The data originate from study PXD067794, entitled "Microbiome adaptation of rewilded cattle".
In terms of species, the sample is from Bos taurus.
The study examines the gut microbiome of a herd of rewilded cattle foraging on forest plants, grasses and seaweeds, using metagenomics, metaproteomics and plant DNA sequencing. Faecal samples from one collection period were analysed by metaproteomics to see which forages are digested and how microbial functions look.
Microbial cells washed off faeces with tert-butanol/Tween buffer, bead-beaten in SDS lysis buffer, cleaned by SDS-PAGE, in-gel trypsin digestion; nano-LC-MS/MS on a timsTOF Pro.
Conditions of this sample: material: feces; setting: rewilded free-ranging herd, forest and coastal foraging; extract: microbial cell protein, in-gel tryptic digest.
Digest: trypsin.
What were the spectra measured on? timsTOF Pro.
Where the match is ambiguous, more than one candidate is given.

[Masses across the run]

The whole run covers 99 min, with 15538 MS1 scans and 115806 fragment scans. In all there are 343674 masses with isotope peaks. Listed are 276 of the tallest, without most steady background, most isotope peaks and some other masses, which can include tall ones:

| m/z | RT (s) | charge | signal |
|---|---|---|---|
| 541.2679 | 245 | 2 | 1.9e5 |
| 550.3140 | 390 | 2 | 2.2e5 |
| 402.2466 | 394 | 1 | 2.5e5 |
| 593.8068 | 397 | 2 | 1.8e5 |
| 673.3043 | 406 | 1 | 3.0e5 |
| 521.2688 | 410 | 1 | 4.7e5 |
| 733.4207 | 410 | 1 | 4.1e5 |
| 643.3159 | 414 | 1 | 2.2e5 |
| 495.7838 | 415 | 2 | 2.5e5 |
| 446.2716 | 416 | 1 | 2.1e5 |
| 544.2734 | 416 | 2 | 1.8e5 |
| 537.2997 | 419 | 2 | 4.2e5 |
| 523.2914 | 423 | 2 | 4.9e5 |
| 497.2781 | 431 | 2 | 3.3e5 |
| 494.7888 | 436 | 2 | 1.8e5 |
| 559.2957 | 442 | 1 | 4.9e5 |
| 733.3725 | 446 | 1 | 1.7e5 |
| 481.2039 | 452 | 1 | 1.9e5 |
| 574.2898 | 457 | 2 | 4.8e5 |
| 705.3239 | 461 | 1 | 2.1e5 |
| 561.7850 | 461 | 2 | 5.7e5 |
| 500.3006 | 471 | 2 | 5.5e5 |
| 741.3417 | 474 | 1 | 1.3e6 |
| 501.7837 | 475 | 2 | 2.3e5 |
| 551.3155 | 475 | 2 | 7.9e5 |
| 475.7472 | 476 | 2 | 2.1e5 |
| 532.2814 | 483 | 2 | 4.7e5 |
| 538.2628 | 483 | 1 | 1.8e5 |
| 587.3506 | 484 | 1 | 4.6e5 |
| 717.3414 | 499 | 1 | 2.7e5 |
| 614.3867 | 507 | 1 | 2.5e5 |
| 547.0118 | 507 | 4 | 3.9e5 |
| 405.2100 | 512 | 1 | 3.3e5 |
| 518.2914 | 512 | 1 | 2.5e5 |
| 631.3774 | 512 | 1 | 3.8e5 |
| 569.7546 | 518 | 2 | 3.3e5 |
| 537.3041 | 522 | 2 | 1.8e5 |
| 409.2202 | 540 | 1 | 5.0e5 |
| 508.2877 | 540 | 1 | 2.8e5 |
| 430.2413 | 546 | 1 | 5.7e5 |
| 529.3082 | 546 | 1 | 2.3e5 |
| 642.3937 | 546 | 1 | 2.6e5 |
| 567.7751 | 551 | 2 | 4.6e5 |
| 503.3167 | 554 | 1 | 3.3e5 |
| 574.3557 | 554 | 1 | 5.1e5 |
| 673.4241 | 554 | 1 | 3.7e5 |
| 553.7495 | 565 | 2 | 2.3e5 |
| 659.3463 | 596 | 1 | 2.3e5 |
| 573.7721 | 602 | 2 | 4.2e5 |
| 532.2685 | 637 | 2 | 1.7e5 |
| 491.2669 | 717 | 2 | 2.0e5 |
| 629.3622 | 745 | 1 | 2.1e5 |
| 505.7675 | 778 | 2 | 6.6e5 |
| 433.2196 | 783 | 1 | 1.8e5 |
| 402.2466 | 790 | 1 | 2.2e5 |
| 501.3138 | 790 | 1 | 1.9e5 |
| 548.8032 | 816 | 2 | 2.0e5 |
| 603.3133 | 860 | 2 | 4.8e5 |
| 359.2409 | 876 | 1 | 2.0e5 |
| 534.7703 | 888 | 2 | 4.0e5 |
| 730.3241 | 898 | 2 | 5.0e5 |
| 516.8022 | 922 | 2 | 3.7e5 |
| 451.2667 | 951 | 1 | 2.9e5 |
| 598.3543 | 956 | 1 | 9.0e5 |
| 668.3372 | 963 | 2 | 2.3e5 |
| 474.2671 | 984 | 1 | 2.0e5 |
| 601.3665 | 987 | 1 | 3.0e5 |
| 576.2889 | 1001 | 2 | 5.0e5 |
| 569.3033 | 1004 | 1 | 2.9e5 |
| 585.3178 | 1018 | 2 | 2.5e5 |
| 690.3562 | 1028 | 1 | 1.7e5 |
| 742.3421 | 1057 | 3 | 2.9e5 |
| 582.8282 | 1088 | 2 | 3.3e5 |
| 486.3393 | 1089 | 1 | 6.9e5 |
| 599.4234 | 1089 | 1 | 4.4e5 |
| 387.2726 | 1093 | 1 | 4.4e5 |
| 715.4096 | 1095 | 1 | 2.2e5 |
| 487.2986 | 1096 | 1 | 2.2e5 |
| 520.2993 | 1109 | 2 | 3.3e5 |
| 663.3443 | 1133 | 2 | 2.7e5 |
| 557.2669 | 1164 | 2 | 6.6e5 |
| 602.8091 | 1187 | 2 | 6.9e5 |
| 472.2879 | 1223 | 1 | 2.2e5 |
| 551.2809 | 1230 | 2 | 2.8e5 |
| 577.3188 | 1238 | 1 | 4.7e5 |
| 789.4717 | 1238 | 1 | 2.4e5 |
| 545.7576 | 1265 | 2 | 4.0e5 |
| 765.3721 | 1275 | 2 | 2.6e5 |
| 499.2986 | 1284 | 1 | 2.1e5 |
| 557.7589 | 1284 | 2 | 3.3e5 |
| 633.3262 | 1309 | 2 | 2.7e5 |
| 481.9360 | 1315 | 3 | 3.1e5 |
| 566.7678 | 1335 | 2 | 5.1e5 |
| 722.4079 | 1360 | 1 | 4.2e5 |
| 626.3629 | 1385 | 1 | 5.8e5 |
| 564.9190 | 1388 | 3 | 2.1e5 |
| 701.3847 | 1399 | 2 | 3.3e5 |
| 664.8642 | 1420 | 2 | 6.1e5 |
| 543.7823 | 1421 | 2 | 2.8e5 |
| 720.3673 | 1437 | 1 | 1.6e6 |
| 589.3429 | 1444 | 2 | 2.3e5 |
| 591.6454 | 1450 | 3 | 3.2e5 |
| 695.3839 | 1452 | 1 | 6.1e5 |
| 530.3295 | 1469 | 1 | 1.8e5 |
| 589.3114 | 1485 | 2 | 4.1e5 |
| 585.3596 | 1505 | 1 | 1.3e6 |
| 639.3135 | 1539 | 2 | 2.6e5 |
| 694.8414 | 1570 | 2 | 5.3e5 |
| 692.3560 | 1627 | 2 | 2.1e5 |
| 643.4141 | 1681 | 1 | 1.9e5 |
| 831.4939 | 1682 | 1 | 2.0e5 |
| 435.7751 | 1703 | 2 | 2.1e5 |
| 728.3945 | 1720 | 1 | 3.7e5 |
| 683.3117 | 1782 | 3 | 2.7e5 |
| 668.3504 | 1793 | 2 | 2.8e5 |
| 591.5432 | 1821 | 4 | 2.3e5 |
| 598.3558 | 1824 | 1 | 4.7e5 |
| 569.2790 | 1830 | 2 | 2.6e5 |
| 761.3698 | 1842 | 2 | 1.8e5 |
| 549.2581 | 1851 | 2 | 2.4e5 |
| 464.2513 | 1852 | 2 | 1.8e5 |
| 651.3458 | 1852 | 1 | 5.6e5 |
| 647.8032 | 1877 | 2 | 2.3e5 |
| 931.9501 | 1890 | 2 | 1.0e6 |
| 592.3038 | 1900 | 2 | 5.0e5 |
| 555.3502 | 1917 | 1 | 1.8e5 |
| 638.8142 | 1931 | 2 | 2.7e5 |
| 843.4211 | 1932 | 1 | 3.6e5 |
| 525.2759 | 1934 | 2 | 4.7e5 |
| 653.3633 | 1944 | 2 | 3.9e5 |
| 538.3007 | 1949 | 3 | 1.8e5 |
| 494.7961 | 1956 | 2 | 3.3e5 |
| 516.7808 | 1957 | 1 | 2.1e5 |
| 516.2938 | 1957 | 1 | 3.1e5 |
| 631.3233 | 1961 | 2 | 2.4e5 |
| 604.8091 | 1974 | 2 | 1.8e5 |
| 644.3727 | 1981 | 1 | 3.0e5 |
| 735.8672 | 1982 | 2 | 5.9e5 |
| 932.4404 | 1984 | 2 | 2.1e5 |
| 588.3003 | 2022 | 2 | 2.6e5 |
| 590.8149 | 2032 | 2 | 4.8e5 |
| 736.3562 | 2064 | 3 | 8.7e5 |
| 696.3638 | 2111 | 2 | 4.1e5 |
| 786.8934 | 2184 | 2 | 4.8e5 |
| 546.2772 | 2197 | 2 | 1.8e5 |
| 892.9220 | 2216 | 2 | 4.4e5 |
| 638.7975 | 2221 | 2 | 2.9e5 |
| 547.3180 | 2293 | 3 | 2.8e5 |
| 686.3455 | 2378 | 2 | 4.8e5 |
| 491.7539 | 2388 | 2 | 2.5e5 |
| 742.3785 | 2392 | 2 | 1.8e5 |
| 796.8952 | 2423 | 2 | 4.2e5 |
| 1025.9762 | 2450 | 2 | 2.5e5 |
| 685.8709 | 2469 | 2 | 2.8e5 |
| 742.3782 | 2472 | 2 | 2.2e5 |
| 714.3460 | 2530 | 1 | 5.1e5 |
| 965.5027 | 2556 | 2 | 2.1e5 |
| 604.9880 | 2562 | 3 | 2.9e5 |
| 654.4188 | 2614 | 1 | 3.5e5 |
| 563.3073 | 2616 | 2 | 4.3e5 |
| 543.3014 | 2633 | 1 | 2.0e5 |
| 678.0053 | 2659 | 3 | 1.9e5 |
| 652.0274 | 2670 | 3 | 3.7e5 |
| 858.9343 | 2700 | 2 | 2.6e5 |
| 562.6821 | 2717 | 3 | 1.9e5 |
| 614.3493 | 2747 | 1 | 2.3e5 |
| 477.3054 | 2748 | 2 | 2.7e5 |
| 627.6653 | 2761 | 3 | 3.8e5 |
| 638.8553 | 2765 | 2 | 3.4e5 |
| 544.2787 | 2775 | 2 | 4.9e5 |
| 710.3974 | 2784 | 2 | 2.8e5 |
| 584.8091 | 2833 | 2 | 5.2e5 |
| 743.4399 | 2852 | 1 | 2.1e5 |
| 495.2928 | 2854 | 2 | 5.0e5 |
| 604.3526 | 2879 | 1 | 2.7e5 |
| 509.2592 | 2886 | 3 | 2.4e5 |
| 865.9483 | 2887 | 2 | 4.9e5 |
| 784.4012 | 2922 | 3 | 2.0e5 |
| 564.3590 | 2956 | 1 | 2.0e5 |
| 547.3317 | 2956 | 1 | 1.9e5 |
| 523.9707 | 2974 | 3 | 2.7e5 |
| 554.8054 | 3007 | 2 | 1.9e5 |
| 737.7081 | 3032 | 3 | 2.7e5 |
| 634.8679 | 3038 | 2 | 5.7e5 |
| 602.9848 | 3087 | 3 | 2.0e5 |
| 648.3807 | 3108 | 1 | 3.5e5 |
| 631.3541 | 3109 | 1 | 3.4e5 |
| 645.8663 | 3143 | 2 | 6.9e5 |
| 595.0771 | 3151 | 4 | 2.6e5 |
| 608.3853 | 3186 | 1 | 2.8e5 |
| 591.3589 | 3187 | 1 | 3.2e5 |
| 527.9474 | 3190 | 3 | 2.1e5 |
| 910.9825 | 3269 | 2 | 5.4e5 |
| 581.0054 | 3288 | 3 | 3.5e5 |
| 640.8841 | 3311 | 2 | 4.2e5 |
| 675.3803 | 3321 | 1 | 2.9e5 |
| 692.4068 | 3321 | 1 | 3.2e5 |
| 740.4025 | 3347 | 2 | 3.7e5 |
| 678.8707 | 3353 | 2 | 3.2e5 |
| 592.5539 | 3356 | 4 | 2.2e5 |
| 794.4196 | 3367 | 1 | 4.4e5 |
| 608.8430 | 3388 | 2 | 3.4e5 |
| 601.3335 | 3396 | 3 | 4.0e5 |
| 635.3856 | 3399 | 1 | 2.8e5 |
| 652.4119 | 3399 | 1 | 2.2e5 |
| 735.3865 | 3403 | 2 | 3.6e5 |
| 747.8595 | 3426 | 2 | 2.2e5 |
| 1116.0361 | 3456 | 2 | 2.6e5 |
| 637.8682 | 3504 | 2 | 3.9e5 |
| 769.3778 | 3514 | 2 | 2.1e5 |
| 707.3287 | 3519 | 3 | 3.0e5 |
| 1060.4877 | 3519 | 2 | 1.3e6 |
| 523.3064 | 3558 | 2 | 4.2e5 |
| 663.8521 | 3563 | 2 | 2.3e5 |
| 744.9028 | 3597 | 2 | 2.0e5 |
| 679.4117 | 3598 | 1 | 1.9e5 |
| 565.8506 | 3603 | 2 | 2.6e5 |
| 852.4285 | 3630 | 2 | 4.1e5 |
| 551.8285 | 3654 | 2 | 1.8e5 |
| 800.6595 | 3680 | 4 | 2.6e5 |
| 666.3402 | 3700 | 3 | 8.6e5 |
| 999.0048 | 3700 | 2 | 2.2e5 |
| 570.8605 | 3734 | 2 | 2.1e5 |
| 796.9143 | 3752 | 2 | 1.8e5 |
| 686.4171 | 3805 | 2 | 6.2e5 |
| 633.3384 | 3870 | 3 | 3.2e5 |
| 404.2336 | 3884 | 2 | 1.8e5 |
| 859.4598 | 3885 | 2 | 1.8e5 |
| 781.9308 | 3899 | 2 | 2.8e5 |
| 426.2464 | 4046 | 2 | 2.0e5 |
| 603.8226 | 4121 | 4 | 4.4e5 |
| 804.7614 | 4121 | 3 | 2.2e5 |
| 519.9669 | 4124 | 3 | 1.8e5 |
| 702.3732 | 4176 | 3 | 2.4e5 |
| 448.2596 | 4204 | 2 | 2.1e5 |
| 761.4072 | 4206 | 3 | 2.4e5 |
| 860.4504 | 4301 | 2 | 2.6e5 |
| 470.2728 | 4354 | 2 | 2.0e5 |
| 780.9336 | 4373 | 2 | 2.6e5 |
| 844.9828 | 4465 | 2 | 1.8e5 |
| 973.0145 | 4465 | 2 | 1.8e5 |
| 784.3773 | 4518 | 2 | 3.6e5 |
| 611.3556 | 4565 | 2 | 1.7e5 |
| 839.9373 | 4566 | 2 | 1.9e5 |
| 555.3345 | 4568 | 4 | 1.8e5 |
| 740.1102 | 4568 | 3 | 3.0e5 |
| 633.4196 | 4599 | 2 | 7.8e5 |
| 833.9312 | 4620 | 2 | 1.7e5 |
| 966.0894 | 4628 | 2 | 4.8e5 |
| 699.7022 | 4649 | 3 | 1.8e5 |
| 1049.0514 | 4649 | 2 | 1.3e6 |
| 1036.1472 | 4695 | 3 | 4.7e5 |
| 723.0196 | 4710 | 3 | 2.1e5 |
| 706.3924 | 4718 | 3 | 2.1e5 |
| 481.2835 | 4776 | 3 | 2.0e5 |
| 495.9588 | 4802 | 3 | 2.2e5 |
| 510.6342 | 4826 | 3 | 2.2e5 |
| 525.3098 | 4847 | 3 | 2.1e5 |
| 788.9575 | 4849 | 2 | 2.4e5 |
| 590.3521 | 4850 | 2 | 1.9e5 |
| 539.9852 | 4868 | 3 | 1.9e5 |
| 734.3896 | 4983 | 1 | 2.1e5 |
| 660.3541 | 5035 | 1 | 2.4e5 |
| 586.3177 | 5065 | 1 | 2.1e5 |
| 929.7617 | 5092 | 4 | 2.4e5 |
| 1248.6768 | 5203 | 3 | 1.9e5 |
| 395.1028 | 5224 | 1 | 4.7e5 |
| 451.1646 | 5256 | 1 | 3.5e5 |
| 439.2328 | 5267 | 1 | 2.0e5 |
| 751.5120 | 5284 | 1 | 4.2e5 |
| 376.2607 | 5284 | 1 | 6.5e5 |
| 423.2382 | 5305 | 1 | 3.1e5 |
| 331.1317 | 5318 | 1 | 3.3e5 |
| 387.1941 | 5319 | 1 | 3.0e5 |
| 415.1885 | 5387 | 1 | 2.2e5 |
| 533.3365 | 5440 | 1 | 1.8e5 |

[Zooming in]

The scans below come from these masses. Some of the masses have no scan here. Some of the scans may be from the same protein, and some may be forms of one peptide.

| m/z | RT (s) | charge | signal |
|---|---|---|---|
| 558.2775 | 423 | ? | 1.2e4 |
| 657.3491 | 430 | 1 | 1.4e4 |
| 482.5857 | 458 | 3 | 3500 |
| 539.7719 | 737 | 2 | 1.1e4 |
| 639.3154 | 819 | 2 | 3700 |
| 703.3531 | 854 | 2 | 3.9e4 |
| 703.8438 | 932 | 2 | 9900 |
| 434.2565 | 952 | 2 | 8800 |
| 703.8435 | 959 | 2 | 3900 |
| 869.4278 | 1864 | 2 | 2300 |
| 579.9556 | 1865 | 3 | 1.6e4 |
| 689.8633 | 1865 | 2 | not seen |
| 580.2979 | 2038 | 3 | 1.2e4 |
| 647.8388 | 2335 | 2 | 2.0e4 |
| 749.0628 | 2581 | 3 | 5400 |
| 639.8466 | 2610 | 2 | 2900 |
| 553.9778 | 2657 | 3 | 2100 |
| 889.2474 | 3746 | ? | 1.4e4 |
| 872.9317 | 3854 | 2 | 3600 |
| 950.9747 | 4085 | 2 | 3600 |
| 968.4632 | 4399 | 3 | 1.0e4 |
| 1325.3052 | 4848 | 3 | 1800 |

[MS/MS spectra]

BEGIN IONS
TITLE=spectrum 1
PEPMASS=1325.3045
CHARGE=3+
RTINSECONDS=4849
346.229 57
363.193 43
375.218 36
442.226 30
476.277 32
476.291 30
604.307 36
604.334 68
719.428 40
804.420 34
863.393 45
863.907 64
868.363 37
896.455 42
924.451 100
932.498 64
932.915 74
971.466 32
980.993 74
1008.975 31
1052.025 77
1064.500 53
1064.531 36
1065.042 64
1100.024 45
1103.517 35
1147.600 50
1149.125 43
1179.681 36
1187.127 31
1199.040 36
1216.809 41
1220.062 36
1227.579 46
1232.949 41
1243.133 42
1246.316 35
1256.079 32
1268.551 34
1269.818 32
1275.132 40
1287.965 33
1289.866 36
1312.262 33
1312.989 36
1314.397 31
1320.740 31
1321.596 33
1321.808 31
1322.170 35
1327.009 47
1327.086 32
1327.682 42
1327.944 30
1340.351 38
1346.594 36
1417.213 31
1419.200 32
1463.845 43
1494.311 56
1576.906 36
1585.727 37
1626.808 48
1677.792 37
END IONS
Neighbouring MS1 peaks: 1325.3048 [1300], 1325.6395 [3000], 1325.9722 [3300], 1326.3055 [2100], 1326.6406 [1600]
Proposed peptides:
- YIYASDEGQNNGLIDAFAALASENIDASQQSLQLESK, probability 90%
Annotation: 924.45 -> y17++, 1052.03 -> y20++, 980.99 -> y18++, 604.33 -> y5, 932.50 -> y8, 1147.60 -> y10, 363.19 -> y3, 1275.13 -> y24++, 476.28 -> y4, 1417.21 -> y27++

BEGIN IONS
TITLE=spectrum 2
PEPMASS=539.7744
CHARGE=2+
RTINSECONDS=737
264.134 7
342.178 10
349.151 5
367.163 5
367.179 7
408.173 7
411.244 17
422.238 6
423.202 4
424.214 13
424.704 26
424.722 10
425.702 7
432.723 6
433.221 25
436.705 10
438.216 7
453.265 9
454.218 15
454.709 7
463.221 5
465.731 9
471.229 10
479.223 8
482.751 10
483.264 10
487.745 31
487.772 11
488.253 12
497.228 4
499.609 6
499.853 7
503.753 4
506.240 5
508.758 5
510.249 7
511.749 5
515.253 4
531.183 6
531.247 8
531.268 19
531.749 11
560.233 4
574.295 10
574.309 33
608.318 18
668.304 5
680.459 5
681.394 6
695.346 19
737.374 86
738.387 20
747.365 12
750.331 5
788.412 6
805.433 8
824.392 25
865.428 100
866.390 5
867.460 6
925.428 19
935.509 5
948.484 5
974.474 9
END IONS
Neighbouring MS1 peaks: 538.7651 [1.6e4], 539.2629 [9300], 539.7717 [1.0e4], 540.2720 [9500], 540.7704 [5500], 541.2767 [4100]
Proposed peptides:
- NVQYYHVR, probability 98%
Annotation: 865.43 -> y6, 737.37 -> y5, 574.31 -> y4, 424.70 -> y6-NH3++, 433.22 -> y6++, 531.27 -> precursor-NH3++, 411.24 -> y3, 482.75 -> y7++, 342.18 -> b3, 668.30 -> b5

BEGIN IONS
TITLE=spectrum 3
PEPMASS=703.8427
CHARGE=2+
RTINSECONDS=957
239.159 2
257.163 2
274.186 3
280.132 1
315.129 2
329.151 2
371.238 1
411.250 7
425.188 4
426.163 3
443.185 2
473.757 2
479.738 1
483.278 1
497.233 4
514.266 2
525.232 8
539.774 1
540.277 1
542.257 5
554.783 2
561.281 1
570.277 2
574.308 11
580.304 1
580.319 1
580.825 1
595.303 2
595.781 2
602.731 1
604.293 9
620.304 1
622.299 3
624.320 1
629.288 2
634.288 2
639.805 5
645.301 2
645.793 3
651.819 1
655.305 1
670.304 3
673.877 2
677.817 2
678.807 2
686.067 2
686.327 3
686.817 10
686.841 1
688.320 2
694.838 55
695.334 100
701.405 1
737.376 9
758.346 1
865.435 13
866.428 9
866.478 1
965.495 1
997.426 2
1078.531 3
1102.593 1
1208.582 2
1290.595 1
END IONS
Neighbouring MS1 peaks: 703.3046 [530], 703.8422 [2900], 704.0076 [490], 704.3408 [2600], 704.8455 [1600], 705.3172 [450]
Relative to scan 2, the neutral mass is about 328.14 Da heavier. Shared peaks include scan 2's y3, y4, y5 and y6. Shifted by that mass: that scan's b3 to 670.30 (b6 here).
Proposed peptides:
- QAQ(+0.98)NVQYYHVR, probability 99%
Annotation: 695.33 -> precursor-NH3++, 694.84 -> precursor-H2O++, 865.44 -> y6, 574.31 -> y4, 737.38 -> y5, 604.29 -> y9++, 525.23 -> b5-NH3, 411.25 -> y3, 542.26 -> b5, 639.81 -> y10++, 1078.53 -> y8, 670.30 -> b6, 426.16 -> b4-NH3, 274.19 -> y2, 595.78 -> y9-NH3++, 315.13 -> internal AQ(+0.98)N, 443.19 -> b4, 329.15 -> b3, 257.16 -> y2-NH3, 540.28 -> y8++ isotope, 539.77 -> y8++

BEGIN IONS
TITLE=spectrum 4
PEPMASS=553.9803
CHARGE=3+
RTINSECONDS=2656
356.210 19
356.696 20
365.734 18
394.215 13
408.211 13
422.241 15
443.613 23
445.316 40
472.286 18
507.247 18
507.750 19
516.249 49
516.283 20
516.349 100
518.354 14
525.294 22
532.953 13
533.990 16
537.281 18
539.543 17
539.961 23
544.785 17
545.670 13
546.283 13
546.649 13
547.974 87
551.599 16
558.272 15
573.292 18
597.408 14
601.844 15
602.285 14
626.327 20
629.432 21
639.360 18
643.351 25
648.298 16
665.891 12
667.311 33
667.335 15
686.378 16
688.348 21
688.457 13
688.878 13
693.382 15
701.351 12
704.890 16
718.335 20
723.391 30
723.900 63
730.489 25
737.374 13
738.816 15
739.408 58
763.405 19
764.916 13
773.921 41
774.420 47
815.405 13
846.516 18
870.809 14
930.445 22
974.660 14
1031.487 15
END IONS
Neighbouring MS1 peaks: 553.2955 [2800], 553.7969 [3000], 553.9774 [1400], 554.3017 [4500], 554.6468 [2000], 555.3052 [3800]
Proposed peptides:
- LTDKDIEDTLAGIKK, probability 99%
Annotation: 516.35 -> y5, 547.97 -> precursor-H2O+++, 516.25 -> b9++, 774.42 -> y14++ isotope, 773.92 -> y14++, 445.32 -> y4, 723.39 -> y13++, 730.49 -> y7, 930.45 -> b8, 629.43 -> y6, 516.28 -> y14+++, 507.75 -> b9-H2O++ isotope, 507.25 -> b9-H2O++, 573.29 -> b5, 686.38 -> b6, 1031.49 -> b9, 601.84 -> y11++, 764.92 -> y14-H2O++, 408.21 -> b7++, 815.41 -> b7, 665.89 -> y12++

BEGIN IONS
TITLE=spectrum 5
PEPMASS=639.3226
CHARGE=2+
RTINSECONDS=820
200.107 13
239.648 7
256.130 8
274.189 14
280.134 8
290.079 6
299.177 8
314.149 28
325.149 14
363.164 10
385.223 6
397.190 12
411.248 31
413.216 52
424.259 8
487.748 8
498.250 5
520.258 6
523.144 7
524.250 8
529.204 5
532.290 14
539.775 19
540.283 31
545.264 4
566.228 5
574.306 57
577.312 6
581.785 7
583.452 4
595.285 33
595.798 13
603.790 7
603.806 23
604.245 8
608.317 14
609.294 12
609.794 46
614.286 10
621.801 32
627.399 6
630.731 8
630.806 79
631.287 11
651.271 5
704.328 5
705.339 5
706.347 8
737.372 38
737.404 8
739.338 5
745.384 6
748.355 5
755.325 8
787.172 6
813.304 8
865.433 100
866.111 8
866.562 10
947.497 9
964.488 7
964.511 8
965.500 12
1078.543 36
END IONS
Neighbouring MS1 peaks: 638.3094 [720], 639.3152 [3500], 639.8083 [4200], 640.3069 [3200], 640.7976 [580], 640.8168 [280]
Against scan 2, the neutral mass is about 199.10 Da heavier. Shared peaks include that scan's y3, y4, y5 and y6.
Proposed peptides:
- AQNVQYYHVR, probability 99%
Annotation: 865.43 -> y6, 630.81 -> precursor-NH3++, 574.31 -> y4, 413.22 -> b4, 737.37 -> y5, 1078.54 -> y8, 595.29 -> y9-NH3++, 411.25 -> y3, 314.15 -> b3, 603.81 -> y9++, 539.78 -> y8++, 274.19 -> y2, 200.11 -> b2, 964.51 -> y7, 524.25 -> b5-NH3, 385.22 -> a4, 704.33 -> b6

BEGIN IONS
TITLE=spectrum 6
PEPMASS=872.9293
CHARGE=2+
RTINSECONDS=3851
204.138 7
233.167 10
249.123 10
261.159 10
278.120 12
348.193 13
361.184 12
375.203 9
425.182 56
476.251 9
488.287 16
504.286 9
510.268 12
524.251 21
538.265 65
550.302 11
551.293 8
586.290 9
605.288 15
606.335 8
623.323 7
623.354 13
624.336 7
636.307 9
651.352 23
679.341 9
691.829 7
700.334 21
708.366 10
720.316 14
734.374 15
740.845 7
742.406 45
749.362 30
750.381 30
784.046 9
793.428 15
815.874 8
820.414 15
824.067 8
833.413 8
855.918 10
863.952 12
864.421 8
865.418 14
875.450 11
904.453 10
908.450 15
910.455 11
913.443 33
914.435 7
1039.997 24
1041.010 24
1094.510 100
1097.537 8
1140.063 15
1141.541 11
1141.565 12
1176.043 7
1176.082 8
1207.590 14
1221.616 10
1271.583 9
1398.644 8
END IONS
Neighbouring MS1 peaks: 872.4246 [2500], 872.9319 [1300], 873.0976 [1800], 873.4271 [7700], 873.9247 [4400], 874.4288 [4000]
Proposed peptides:
- YNFLIGEDGLVYEGR, probability 99%
Annotation: 1094.51 -> y10, 538.27 -> b4, 425.18 -> b3, 651.35 -> b5, 524.25 -> y4, 488.29 -> internal NFLI, 793.43 -> y7, 908.45 -> y8, 734.37 -> y13++, 1207.59 -> y11, 623.35 -> a5, 510.27 -> a4, 361.18 -> y3, 1221.62 -> b11, 708.37 -> b6, 375.20 -> internal NFL, 864.42 -> precursor-NH3++, 623.32 -> y5

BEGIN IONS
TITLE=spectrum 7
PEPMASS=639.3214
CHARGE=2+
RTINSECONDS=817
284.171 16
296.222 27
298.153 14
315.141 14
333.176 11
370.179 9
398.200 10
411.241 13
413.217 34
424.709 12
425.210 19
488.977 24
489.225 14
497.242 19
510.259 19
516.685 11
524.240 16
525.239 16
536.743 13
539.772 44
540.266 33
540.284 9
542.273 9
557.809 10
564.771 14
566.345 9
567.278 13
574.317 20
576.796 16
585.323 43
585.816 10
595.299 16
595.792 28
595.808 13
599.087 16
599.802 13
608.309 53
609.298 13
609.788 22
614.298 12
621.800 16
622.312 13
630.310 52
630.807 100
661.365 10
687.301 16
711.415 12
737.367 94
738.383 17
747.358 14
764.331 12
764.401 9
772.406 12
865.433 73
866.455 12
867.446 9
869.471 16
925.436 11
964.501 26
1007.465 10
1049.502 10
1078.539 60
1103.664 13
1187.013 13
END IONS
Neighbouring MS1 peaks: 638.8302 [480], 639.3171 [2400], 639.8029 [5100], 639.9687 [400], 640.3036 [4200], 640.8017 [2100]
Same precursor as scan 5 and at about the same time. Recurring here: scan 5's b4, y3, y4, y5, y6, y7, y8 and y8++.
Proposed peptides:
- AQNVQYYHVR, probability 99%
Annotation: 630.81 -> precursor-NH3++, 737.37 -> y5, 865.43 -> y6, 1078.54 -> y8, 630.31 -> precursor-H2O++, 539.77 -> y8++, 413.22 -> b4, 964.50 -> y7, 574.32 -> y4, 595.30 -> y9-NH3++, 687.30 -> b6-NH3, 524.24 -> b5-NH3, 411.24 -> y3, 424.71 -> y6-NH3++

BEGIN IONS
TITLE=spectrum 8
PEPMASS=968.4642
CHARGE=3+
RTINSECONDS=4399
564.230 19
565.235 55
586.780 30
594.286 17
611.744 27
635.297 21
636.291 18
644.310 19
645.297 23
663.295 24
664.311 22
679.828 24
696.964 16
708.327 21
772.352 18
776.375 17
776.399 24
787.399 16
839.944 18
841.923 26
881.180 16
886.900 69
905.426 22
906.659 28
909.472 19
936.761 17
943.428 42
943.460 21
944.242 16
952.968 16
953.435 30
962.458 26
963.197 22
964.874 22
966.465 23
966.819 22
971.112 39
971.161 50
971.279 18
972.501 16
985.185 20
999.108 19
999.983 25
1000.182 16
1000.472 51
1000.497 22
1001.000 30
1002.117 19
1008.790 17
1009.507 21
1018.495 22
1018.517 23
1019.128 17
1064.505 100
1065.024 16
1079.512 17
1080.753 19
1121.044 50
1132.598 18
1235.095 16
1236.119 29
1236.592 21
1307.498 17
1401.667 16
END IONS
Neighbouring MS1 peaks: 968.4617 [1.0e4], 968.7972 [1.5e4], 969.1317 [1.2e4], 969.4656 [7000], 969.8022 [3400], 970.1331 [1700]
Proposed peptides:
- FGETEVLELLDNGAGADSFKNDGVYSR, probability 90%
Annotation: 1064.51 -> y20++, 886.90 -> y17++, 1121.04 -> y21++, 943.43 -> y18++, 586.78 -> y10++, 962.46 -> precursor-H2O+++, 999.98 -> y19++, 663.30 -> b6, 679.83 -> y12++, 645.30 -> b6-H2O, 1018.52 -> b9, 905.43 -> b8, 1000.50 -> b9-H2O, 635.30 -> y11-H2O++, 708.33 -> y13++, 564.23 -> b5, 644.31 -> y11++, 772.35 -> y15++, 776.38 -> b7, 1235.10 -> y23++

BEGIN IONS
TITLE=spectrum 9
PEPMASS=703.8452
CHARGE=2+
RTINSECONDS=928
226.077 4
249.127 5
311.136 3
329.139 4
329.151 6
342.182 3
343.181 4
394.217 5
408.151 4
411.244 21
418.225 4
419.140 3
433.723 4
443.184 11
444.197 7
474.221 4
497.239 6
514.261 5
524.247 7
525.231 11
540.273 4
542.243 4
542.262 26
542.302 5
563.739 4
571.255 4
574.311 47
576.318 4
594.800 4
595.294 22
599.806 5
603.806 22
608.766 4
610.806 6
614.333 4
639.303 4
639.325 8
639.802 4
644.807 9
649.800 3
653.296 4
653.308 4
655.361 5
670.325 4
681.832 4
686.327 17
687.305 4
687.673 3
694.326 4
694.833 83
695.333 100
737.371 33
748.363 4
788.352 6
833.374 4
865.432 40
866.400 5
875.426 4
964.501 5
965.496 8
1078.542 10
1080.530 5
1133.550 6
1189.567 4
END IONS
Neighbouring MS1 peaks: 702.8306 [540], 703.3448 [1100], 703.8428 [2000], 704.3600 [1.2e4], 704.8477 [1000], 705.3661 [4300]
Same precursor as scan 3 and at about the same time. A modification may sit on another residue here, which would move the fragments between the two sites. Shared peaks include that scan's b3, b4, b5, y3, y4, y5, y6 and y8.
Proposed peptides:
- Q(+0.98)AQNVQYYHVR, probability 98%
Annotation: 695.33 -> precursor-NH3++, 694.83 -> precursor-H2O++, 574.31 -> y4, 865.43 -> y6, 737.37 -> y5, 542.26 -> b5, 595.29 -> y9-NH3++, 603.81 -> y9++, 411.24 -> y3, 525.23 -> b5-NH3, 443.18 -> b4, 1078.54 -> y8, 639.33 -> y10++, 524.25 -> b5-H2O, 329.15 -> b3, 964.50 -> y7, 394.22 -> y3-NH3, 514.26 -> a5, 833.37 -> b7, 670.33 -> b6, 1189.57 -> y9-NH3, 653.30 -> b6-NH3, 311.14 -> b3-H2O

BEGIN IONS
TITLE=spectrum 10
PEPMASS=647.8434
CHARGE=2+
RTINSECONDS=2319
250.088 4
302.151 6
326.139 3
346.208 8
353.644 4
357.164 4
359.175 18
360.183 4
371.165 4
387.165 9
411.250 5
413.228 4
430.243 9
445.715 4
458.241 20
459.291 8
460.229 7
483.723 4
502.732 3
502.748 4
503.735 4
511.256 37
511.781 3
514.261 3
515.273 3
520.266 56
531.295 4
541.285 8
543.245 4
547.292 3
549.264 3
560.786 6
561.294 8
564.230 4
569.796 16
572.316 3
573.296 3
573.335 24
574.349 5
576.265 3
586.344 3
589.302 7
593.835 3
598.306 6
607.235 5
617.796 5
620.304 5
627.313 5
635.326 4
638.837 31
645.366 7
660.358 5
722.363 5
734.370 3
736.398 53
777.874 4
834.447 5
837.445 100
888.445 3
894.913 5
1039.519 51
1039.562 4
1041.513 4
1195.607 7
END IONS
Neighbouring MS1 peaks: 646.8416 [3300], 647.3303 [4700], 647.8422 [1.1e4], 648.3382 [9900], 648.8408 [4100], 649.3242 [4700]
Proposed peptides:
- VGVW(+15.99)TYNIQAK, probability 90%
Annotation: 837.45 -> y7, 520.27 -> y8++, 736.40 -> y6, 1039.52 -> y8, 511.26 -> y8-H2O++, 638.84 -> precursor-H2O++, 573.34 -> y5, 458.24 -> b4, 569.80 -> y9++, 430.24 -> a4, 459.29 -> y4, 346.21 -> y3, 1195.61 -> y10, 589.30 -> y10-H2O++, 560.79 -> y9-H2O++, 598.31 -> y10++, 302.15 -> internal VW(+15.99)

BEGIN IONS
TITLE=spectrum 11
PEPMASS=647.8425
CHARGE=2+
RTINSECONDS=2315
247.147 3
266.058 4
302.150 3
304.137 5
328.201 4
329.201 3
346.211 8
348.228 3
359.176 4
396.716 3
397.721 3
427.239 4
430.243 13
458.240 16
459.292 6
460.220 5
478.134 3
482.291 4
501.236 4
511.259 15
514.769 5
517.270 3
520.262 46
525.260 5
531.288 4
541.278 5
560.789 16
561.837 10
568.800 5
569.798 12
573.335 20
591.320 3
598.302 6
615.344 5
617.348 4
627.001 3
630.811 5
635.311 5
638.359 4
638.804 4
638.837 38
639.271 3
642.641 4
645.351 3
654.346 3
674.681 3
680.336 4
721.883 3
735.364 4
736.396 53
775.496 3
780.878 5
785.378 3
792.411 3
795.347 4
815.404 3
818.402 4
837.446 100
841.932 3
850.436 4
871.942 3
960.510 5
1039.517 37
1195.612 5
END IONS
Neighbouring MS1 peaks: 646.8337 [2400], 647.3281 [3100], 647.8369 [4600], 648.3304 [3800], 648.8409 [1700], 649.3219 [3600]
The same precursor as scan 10 and at about the same time. Recurring here: that scan's y4, y5, y6, y7, y8, y8++, y9++ and y10.
Proposed peptides:
- VGVW(+15.99)TYNIQAK, probability 90%
Annotation: 837.45 -> y7, 736.40 -> y6, 520.26 -> y8++, 638.84 -> precursor-H2O++, 1039.52 -> y8, 573.34 -> y5, 458.24 -> b4, 560.79 -> y9-H2O++, 511.26 -> y8-H2O++, 430.24 -> a4, 569.80 -> y9++, 346.21 -> y3, 459.29 -> y4, 1195.61 -> y10, 541.28 -> b5-H2O, 460.22 -> internal GVW(+15.99)T, 302.15 -> internal VW(+15.99)

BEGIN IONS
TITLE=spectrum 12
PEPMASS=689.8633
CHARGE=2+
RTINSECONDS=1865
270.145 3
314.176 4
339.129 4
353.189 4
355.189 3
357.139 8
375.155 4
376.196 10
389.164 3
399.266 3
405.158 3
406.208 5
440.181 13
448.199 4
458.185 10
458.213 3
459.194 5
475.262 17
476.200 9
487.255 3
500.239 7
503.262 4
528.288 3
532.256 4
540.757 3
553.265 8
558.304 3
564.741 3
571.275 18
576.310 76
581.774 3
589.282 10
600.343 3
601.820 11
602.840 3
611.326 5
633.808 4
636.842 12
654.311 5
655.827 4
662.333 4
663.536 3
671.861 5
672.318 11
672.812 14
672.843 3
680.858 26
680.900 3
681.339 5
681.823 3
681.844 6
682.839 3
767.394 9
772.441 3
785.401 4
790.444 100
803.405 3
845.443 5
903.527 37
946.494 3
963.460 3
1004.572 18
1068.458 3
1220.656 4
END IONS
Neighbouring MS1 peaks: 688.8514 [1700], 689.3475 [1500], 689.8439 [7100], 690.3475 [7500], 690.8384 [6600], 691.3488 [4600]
Proposed peptides:
- ASSETLTITVNSR, probability 99%
Annotation: 790.44 -> y7, 576.31 -> y5, 903.53 -> y8, 680.86 -> precursor-H2O++, 1004.57 -> y9, 571.28 -> b6-H2O, 475.26 -> y4, 601.82 -> y11-H2O++, 672.32 -> b7-H2O, 458.19 -> b5-H2O, 589.28 -> b6, 376.20 -> y3, 476.20 -> b5, 357.14 -> b4-H2O, 681.84 -> precursor-NH3++ isotope, 681.34 -> precursor-NH3++, 375.16 -> b4, 785.40 -> b8-H2O, 1220.66 -> y11, 803.41 -> b8, 772.44 -> y7-H2O, 558.30 -> y5-H2O

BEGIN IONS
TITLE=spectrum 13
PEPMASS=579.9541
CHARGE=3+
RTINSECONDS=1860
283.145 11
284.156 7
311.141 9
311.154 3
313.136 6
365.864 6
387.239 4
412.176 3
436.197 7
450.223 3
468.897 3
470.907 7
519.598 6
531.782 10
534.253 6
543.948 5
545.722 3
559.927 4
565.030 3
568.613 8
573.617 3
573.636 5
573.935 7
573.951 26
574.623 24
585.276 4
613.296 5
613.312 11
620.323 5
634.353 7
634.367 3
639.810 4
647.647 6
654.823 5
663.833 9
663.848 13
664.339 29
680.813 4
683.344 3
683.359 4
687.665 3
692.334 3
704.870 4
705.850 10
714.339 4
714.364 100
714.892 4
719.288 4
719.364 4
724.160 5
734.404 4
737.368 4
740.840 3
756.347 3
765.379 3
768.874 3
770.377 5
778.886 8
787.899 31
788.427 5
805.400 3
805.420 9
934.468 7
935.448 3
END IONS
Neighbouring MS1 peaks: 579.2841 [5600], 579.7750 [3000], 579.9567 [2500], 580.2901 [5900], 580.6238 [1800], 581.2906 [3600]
Proposed peptides:
- YFTTYKENGPYNLK, probability 99%
Annotation: 714.36 -> y12++, 787.90 -> y13++, 573.95 -> precursor-H2O+++, 613.31 -> y10++, 283.15 -> a2, 705.85 -> y12-NH3++, 531.78 -> y9++, 663.83 -> y11++, 311.14 -> b2, 805.42 -> y7, 778.89 -> y13-H2O++, 634.35 -> y5, 934.47 -> y8, 654.82 -> y11-H2O++

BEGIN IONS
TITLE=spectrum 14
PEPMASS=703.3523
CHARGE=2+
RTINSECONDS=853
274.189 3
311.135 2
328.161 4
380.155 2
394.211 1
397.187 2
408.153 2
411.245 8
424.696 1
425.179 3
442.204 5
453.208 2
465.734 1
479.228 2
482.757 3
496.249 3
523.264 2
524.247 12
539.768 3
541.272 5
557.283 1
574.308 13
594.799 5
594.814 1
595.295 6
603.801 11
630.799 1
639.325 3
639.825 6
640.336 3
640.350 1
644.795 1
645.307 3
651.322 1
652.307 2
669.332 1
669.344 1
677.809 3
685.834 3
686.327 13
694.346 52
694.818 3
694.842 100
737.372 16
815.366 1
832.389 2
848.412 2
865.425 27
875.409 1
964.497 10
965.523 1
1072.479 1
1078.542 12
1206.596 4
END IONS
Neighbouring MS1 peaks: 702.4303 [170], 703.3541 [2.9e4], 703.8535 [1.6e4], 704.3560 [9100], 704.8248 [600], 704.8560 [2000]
Compared with scan 3, this peptide measures about 0.98 Da lighter. Recurring here: that scan's y2, y3, y4, y5, y6, y8 and y8++. Moved by the same mass, divided by the ion's charge: scan 3's b3 to 328.16, b4 to 442.20, b5 to 541.27, b6 to 669.33, y9++ to 603.80.
Proposed peptides:
- QAQNVQYYHVR, probability 99%
Annotation: 694.84 -> precursor-NH3++, 694.35 -> precursor-H2O++, 865.43 -> y6, 737.37 -> y5, 574.31 -> y4, 524.25 -> b5-NH3, 1078.54 -> y8, 603.80 -> y9++, 964.50 -> y7, 411.25 -> y3, 595.30 -> y9-NH3++, 442.20 -> b4, 541.27 -> b5, 328.16 -> b3, 1206.60 -> y9, 639.33 -> y10++, 425.18 -> b4-NH3, 274.19 -> y2, 482.76 -> y7++, 539.77 -> y8++, 311.14 -> b3-NH3, 652.31 -> b6-NH3, 523.26 -> b5-H2O, 848.41 -> y6-NH3, 832.39 -> b7, 669.33 -> b6, 557.28 -> y4-NH3, 815.37 -> b7-NH3, 651.32 -> b6-H2O

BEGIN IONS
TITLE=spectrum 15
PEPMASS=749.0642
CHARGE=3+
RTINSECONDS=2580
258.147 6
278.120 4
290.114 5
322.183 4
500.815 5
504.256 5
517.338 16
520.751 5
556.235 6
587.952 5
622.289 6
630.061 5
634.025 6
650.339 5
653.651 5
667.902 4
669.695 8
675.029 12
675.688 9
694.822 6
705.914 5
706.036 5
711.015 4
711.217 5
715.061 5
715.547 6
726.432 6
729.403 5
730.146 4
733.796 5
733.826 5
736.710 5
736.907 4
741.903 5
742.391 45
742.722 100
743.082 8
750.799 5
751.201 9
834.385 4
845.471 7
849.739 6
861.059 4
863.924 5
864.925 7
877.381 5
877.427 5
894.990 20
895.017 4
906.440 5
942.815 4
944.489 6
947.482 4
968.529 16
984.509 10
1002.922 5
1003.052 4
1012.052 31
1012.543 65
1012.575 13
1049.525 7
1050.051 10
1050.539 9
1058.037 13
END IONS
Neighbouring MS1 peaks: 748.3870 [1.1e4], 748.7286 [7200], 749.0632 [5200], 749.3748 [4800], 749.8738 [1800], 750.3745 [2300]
Proposed peptides: no peptide assigned

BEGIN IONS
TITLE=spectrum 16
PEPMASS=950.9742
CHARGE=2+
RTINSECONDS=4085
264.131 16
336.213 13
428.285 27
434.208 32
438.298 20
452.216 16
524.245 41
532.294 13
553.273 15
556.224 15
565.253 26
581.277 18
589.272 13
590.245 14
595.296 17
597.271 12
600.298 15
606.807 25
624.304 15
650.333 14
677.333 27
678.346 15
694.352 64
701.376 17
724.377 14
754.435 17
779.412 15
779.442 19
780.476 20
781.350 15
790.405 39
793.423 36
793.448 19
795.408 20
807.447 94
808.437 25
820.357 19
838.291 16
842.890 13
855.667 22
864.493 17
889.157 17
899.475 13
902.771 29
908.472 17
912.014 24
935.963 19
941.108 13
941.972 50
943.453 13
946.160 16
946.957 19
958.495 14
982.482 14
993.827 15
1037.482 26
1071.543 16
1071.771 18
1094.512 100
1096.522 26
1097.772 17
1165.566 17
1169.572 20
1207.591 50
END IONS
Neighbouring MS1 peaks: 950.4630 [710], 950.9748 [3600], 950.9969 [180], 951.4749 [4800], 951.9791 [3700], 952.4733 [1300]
Compared with scan 6, the neutral mass is about 156.09 Da heavier. Shared peaks include that scan's y4, y7, y10 and y11. Moved by the same mass: that scan's b3 to 581.28 (b5 here), b4 to 694.35 (b6 here), b5 to 807.45 (b7 here).
Proposed peptides:
- VGYNFLIGEDGLVYEGR, probability 99%
Annotation: 1094.51 -> y10, 807.45 -> b7, 694.35 -> b6, 941.97 -> precursor-H2O++, 1207.59 -> y11, 524.25 -> y4, 790.41 -> b7-NH3, 793.42 -> y7, 434.21 -> b4, 677.33 -> b6-NH3, 1037.48 -> y9, 779.44 -> a7, 581.28 -> b5, 595.30 -> y11-H2O++, 1165.57 -> b11

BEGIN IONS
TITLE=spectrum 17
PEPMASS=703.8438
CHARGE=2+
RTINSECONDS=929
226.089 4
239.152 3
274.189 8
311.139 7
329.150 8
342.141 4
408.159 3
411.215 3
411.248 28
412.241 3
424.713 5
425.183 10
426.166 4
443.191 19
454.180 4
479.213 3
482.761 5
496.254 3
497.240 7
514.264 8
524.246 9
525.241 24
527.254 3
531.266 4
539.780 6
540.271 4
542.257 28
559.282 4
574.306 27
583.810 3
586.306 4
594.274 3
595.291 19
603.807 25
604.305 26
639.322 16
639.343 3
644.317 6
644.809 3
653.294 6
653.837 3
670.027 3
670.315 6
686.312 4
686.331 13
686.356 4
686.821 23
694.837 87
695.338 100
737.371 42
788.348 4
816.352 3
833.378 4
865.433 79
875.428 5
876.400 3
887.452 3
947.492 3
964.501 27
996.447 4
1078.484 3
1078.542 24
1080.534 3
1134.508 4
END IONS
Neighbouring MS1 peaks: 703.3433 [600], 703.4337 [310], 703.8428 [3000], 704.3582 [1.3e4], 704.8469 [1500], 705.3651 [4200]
Same precursor as scan 3 and at about the same time. A modification may sit on another residue here, which would move the fragments between the two sites. Shared peaks include scan 3's b6, y2, y3, y4, y5, y6, y8 and y8++.
Proposed peptides:
- Q(+0.98)AQNVQYYHVR, probability 95%
Annotation: 695.34 -> precursor-NH3++, 694.84 -> precursor-H2O++, 865.43 -> y6, 737.37 -> y5, 411.25 -> y3, 542.26 -> b5, 574.31 -> y4, 964.50 -> y7, 604.31 -> y9++ isotope, 603.81 -> y9++, 1078.54 -> y8, 443.19 -> b4, 595.29 -> y9-NH3++, 639.32 -> y10++, 425.18 -> b4-H2O, 524.25 -> b5-H2O, 329.15 -> b3, 274.19 -> y2, 514.26 -> a5, 311.14 -> b3-H2O, 670.32 -> b6, 539.78 -> y8++, 653.29 -> b6-NH3, 424.71 -> y6-NH3++, 482.76 -> y7++, 531.27 -> y8-NH3++, 833.38 -> b7, 426.17 -> b4-NH3, 996.45 -> b8, 816.35 -> b7-NH3, 947.49 -> y7-NH3

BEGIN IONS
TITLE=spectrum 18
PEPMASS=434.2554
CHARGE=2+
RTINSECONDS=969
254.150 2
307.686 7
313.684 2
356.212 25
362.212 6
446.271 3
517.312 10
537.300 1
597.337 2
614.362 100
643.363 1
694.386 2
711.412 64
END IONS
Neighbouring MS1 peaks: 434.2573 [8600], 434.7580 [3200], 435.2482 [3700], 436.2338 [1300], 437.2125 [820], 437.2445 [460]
Proposed peptides:
- (+57.02)-VPPASALR, probability 85%
Annotation: 614.36 -> y6, 711.41 -> y7, 356.21 -> y7++, 517.31 -> y5, 307.69 -> y6++, 446.27 -> y4, 597.34 -> y6-NH3, 694.39 -> y7-NH3, 254.15 -> b2

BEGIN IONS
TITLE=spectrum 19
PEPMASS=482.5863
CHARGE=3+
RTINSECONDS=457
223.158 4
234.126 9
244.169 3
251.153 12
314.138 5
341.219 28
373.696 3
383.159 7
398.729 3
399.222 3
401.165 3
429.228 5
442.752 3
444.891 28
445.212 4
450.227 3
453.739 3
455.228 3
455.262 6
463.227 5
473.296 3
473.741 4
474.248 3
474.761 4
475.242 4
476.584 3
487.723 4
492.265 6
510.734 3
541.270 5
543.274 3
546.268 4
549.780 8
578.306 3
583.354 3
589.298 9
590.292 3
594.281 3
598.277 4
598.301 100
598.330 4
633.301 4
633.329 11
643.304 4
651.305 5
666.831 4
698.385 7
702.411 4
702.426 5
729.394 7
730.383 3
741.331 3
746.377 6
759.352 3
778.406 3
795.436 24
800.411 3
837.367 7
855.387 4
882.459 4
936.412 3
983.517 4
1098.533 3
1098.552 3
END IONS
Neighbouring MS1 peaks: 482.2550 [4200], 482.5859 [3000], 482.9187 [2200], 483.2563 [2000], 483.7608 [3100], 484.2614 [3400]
Proposed peptides:
- IHPDTSPDKNPPK, probability 99%
Annotation: 598.30 -> y11++, 341.22 -> y3, 444.89 -> y12+++, 795.44 -> y7, 251.15 -> b2, 589.30 -> y11-H2O++, 549.78 -> y10++, 698.39 -> y6, 492.27 -> y9++, 455.26 -> y4, 651.31 -> b6, 541.27 -> y10-NH3++, 463.23 -> b4, 445.21 -> b4-H2O, 633.30 -> b6-H2O, 546.27 -> b5-H2O, 223.16 -> a2, 666.83 -> y12++, 882.46 -> y8, 983.52 -> y9, 487.72 -> b9-NH3++, 244.17 -> y2, 778.41 -> y7-NH3, 583.35 -> y5, 455.23 -> internal PDKN, 401.17 -> internal PDTS, 1098.53 -> y10, 476.58 -> precursor-H2O+++

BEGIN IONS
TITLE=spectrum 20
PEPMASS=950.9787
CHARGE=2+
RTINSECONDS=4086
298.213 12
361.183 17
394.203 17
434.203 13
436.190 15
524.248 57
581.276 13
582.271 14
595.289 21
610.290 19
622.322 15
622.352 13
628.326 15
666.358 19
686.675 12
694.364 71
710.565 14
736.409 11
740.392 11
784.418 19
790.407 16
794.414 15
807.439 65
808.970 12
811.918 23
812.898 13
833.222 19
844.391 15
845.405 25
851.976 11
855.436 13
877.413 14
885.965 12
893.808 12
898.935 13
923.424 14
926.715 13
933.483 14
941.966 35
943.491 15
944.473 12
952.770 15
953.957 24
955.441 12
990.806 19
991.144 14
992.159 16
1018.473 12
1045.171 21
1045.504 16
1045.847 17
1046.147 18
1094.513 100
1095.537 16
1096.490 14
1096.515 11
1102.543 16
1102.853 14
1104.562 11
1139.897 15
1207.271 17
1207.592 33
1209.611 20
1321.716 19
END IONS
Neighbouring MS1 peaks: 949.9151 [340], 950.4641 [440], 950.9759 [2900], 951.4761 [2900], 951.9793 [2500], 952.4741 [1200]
The same precursor as scan 16 and at about the same time. The peaks in common include that scan's b4, b5, b6, b7, y4, y10 and y11.
Proposed peptides:
- VGYNFLIGEDGLVYEGR, probability 80%
Annotation: 1094.51 -> y10, 694.36 -> b6, 807.44 -> b7, 524.25 -> y4, 941.97 -> precursor-H2O++, 1207.59 -> y11, 595.29 -> y11-H2O++, 666.36 -> a6, 361.18 -> y3, 790.41 -> b7-NH3, 434.20 -> b4, 581.28 -> b5, 736.41 -> y6

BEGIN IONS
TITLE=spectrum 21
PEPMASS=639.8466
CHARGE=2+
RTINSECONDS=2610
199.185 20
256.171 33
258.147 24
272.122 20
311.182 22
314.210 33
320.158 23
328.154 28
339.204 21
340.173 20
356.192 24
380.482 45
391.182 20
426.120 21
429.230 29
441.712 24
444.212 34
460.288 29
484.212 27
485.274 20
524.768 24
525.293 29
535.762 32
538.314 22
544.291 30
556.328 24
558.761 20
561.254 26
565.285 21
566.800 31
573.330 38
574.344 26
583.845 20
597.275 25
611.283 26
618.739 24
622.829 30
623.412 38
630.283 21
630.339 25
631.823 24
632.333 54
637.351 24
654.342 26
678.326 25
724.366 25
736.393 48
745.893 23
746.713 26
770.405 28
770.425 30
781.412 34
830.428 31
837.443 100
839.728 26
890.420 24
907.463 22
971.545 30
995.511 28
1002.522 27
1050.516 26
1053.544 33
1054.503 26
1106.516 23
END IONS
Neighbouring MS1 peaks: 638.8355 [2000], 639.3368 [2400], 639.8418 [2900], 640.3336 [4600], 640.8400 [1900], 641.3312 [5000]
Relative to scan 11, the neutral mass is about 15.99 Da lighter. Shared peaks include scan 11's y5, y6 and y7.
Proposed peptides:
- VGVWTYNIQAK, probability 90%
Annotation: 837.44 -> y7, 736.39 -> y6, 573.33 -> y5, 256.17 -> b3

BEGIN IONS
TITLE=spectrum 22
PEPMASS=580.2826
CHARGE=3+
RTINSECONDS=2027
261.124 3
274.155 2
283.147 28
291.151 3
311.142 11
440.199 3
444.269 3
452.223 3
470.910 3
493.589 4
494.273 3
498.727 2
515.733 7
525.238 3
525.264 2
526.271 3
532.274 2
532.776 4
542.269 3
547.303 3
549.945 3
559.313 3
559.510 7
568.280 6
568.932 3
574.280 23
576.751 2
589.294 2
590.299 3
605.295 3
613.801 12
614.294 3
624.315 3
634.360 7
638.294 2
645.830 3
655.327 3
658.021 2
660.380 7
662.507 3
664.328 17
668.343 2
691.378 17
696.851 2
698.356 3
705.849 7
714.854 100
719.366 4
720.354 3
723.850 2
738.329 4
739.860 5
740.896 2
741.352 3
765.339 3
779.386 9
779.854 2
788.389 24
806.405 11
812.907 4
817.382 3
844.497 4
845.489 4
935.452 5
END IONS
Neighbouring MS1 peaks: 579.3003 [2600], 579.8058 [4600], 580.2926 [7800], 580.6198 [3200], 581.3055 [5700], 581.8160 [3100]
Relative to scan 13, this peptide measures about 0.99 Da heavier. Shared peaks include that scan's b2 and y5. Shifted by that mass, divided by the ion's charge: that scan's y7 to 806.41, y8 to 935.45, y9++ to 532.27, y10++ to 613.80, y11++ to 664.33.
Proposed peptides:
- YFTTYKEN(+0.98)GPYNLK, probability 99%
Annotation: 714.85 -> y12++, 283.15 -> a2, 788.39 -> y13++, 574.28 -> precursor-H2O+++, 664.33 -> y11++, 691.38 -> y6, 613.80 -> y10++, 806.41 -> y7, 311.14 -> b2, 779.39 -> y13-H2O++, 634.36 -> y5, 705.85 -> y12-H2O++, 515.73 -> b8-H2O++, 935.45 -> y8, 655.33 -> y11-H2O++, 261.12 -> internal PY, 605.30 -> y10-NH3++, 532.27 -> y9++

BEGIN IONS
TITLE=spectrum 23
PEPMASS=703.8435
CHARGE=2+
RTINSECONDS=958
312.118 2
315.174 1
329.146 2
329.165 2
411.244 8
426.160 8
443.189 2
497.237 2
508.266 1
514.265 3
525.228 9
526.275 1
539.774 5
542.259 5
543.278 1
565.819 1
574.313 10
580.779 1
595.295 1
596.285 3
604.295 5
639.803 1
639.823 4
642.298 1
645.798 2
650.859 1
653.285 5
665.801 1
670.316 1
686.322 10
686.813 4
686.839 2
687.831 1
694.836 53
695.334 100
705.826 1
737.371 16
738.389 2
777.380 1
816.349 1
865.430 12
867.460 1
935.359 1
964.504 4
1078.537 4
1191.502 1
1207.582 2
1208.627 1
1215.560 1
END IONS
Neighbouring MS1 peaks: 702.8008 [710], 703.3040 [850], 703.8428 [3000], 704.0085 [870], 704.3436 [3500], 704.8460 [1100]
The same precursor as scan 17 and at about the same time. A modification may sit on another residue here, which would move the fragments between the two sites. Shared peaks include that scan's b6, y3, y4, y5, y6, y7, y8 and y8++.
Proposed peptides:
- QAQ(+0.98)NVQYYHVR, probability 99%
Annotation: 695.33 -> precursor-NH3++, 694.84 -> precursor-H2O++, 737.37 -> y5, 865.43 -> y6, 574.31 -> y4, 525.23 -> b5-NH3, 426.16 -> b4-NH3, 411.24 -> y3, 653.29 -> b6-NH3, 604.30 -> y9++, 539.77 -> y8++, 542.26 -> b5, 1078.54 -> y8, 964.50 -> y7, 639.82 -> y10++, 514.27 -> a5, 312.12 -> b3-NH3, 329.15 -> b3, 443.19 -> b4, 1207.58 -> y9, 670.32 -> b6, 816.35 -> b7-NH3

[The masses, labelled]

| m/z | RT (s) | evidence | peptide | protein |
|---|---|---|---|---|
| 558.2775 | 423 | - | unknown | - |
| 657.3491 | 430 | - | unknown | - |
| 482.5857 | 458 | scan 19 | IHPDTSPDKNPPK | CLCA4 |
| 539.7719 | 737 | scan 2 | NVQYYHVR | PGLYRP1 |
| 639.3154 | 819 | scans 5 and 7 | AQNVQYYHVR | PGLYRP1 |
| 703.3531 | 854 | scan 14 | QAQNVQYYHVR | PGLYRP1 |
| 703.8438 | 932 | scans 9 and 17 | Q(+0.98)AQNVQYYHVR | PGLYRP1 |
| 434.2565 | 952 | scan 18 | (+57.02)-VPPASALR | PGLYRP1 |
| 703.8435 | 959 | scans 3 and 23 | QAQ(+0.98)NVQYYHVR | PGLYRP1 |
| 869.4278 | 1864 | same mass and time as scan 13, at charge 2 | YFTTYKENGPYNLK | CLCA4 |
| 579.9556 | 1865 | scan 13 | YFTTYKENGPYNLK | CLCA4 |
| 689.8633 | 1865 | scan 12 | ASSETLTITVNSR | CLCA4 |
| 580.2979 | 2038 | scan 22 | YFTTYKEN(+0.98)GPYNLK | CLCA4 |
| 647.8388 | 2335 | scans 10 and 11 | VGVW(+15.99)TYNIQAK | CLCA4 |
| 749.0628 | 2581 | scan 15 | unknown | - |
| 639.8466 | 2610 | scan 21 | VGVWTYNIQAK | CLCA4 |
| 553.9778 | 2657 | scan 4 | LTDKDIEDTLAGIKK | MICU2 |
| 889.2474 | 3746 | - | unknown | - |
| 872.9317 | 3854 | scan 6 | YNFLIGEDGLVYEGR | PGLYRP1 |
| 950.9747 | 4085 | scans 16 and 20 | VGYNFLIGEDGLVYEGR | PGLYRP1 |
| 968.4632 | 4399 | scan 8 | FGETEVLELLDNGAGADSFKNDGVYSR | CLCA4 |
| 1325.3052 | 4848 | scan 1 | YIYASDEGQNNGLIDAFAALASENIDASQQSLQLESK | CLCA4 |

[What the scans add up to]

- Scans 1, 8, 10, 11, 12, 13, 19, 21 and 22: 6 peptides of Calcium-activated chloride channel regulator 1 (CLCA4, Q3SYU0). These scans cover residues 458-494, 563-586, 638-678 and 878-890 of its 933 residues.
- Scans 2, 3, 5, 6, 7, 9, 14, 16, 17, 18 and 23: 6 peptides of Peptidoglycan recognition protein 1 (PGLYRP1, Q8SPP7). These scans cover residues 70-80, 87-103 and 133-140 of its 190 residues. Scan 20 may belong here too.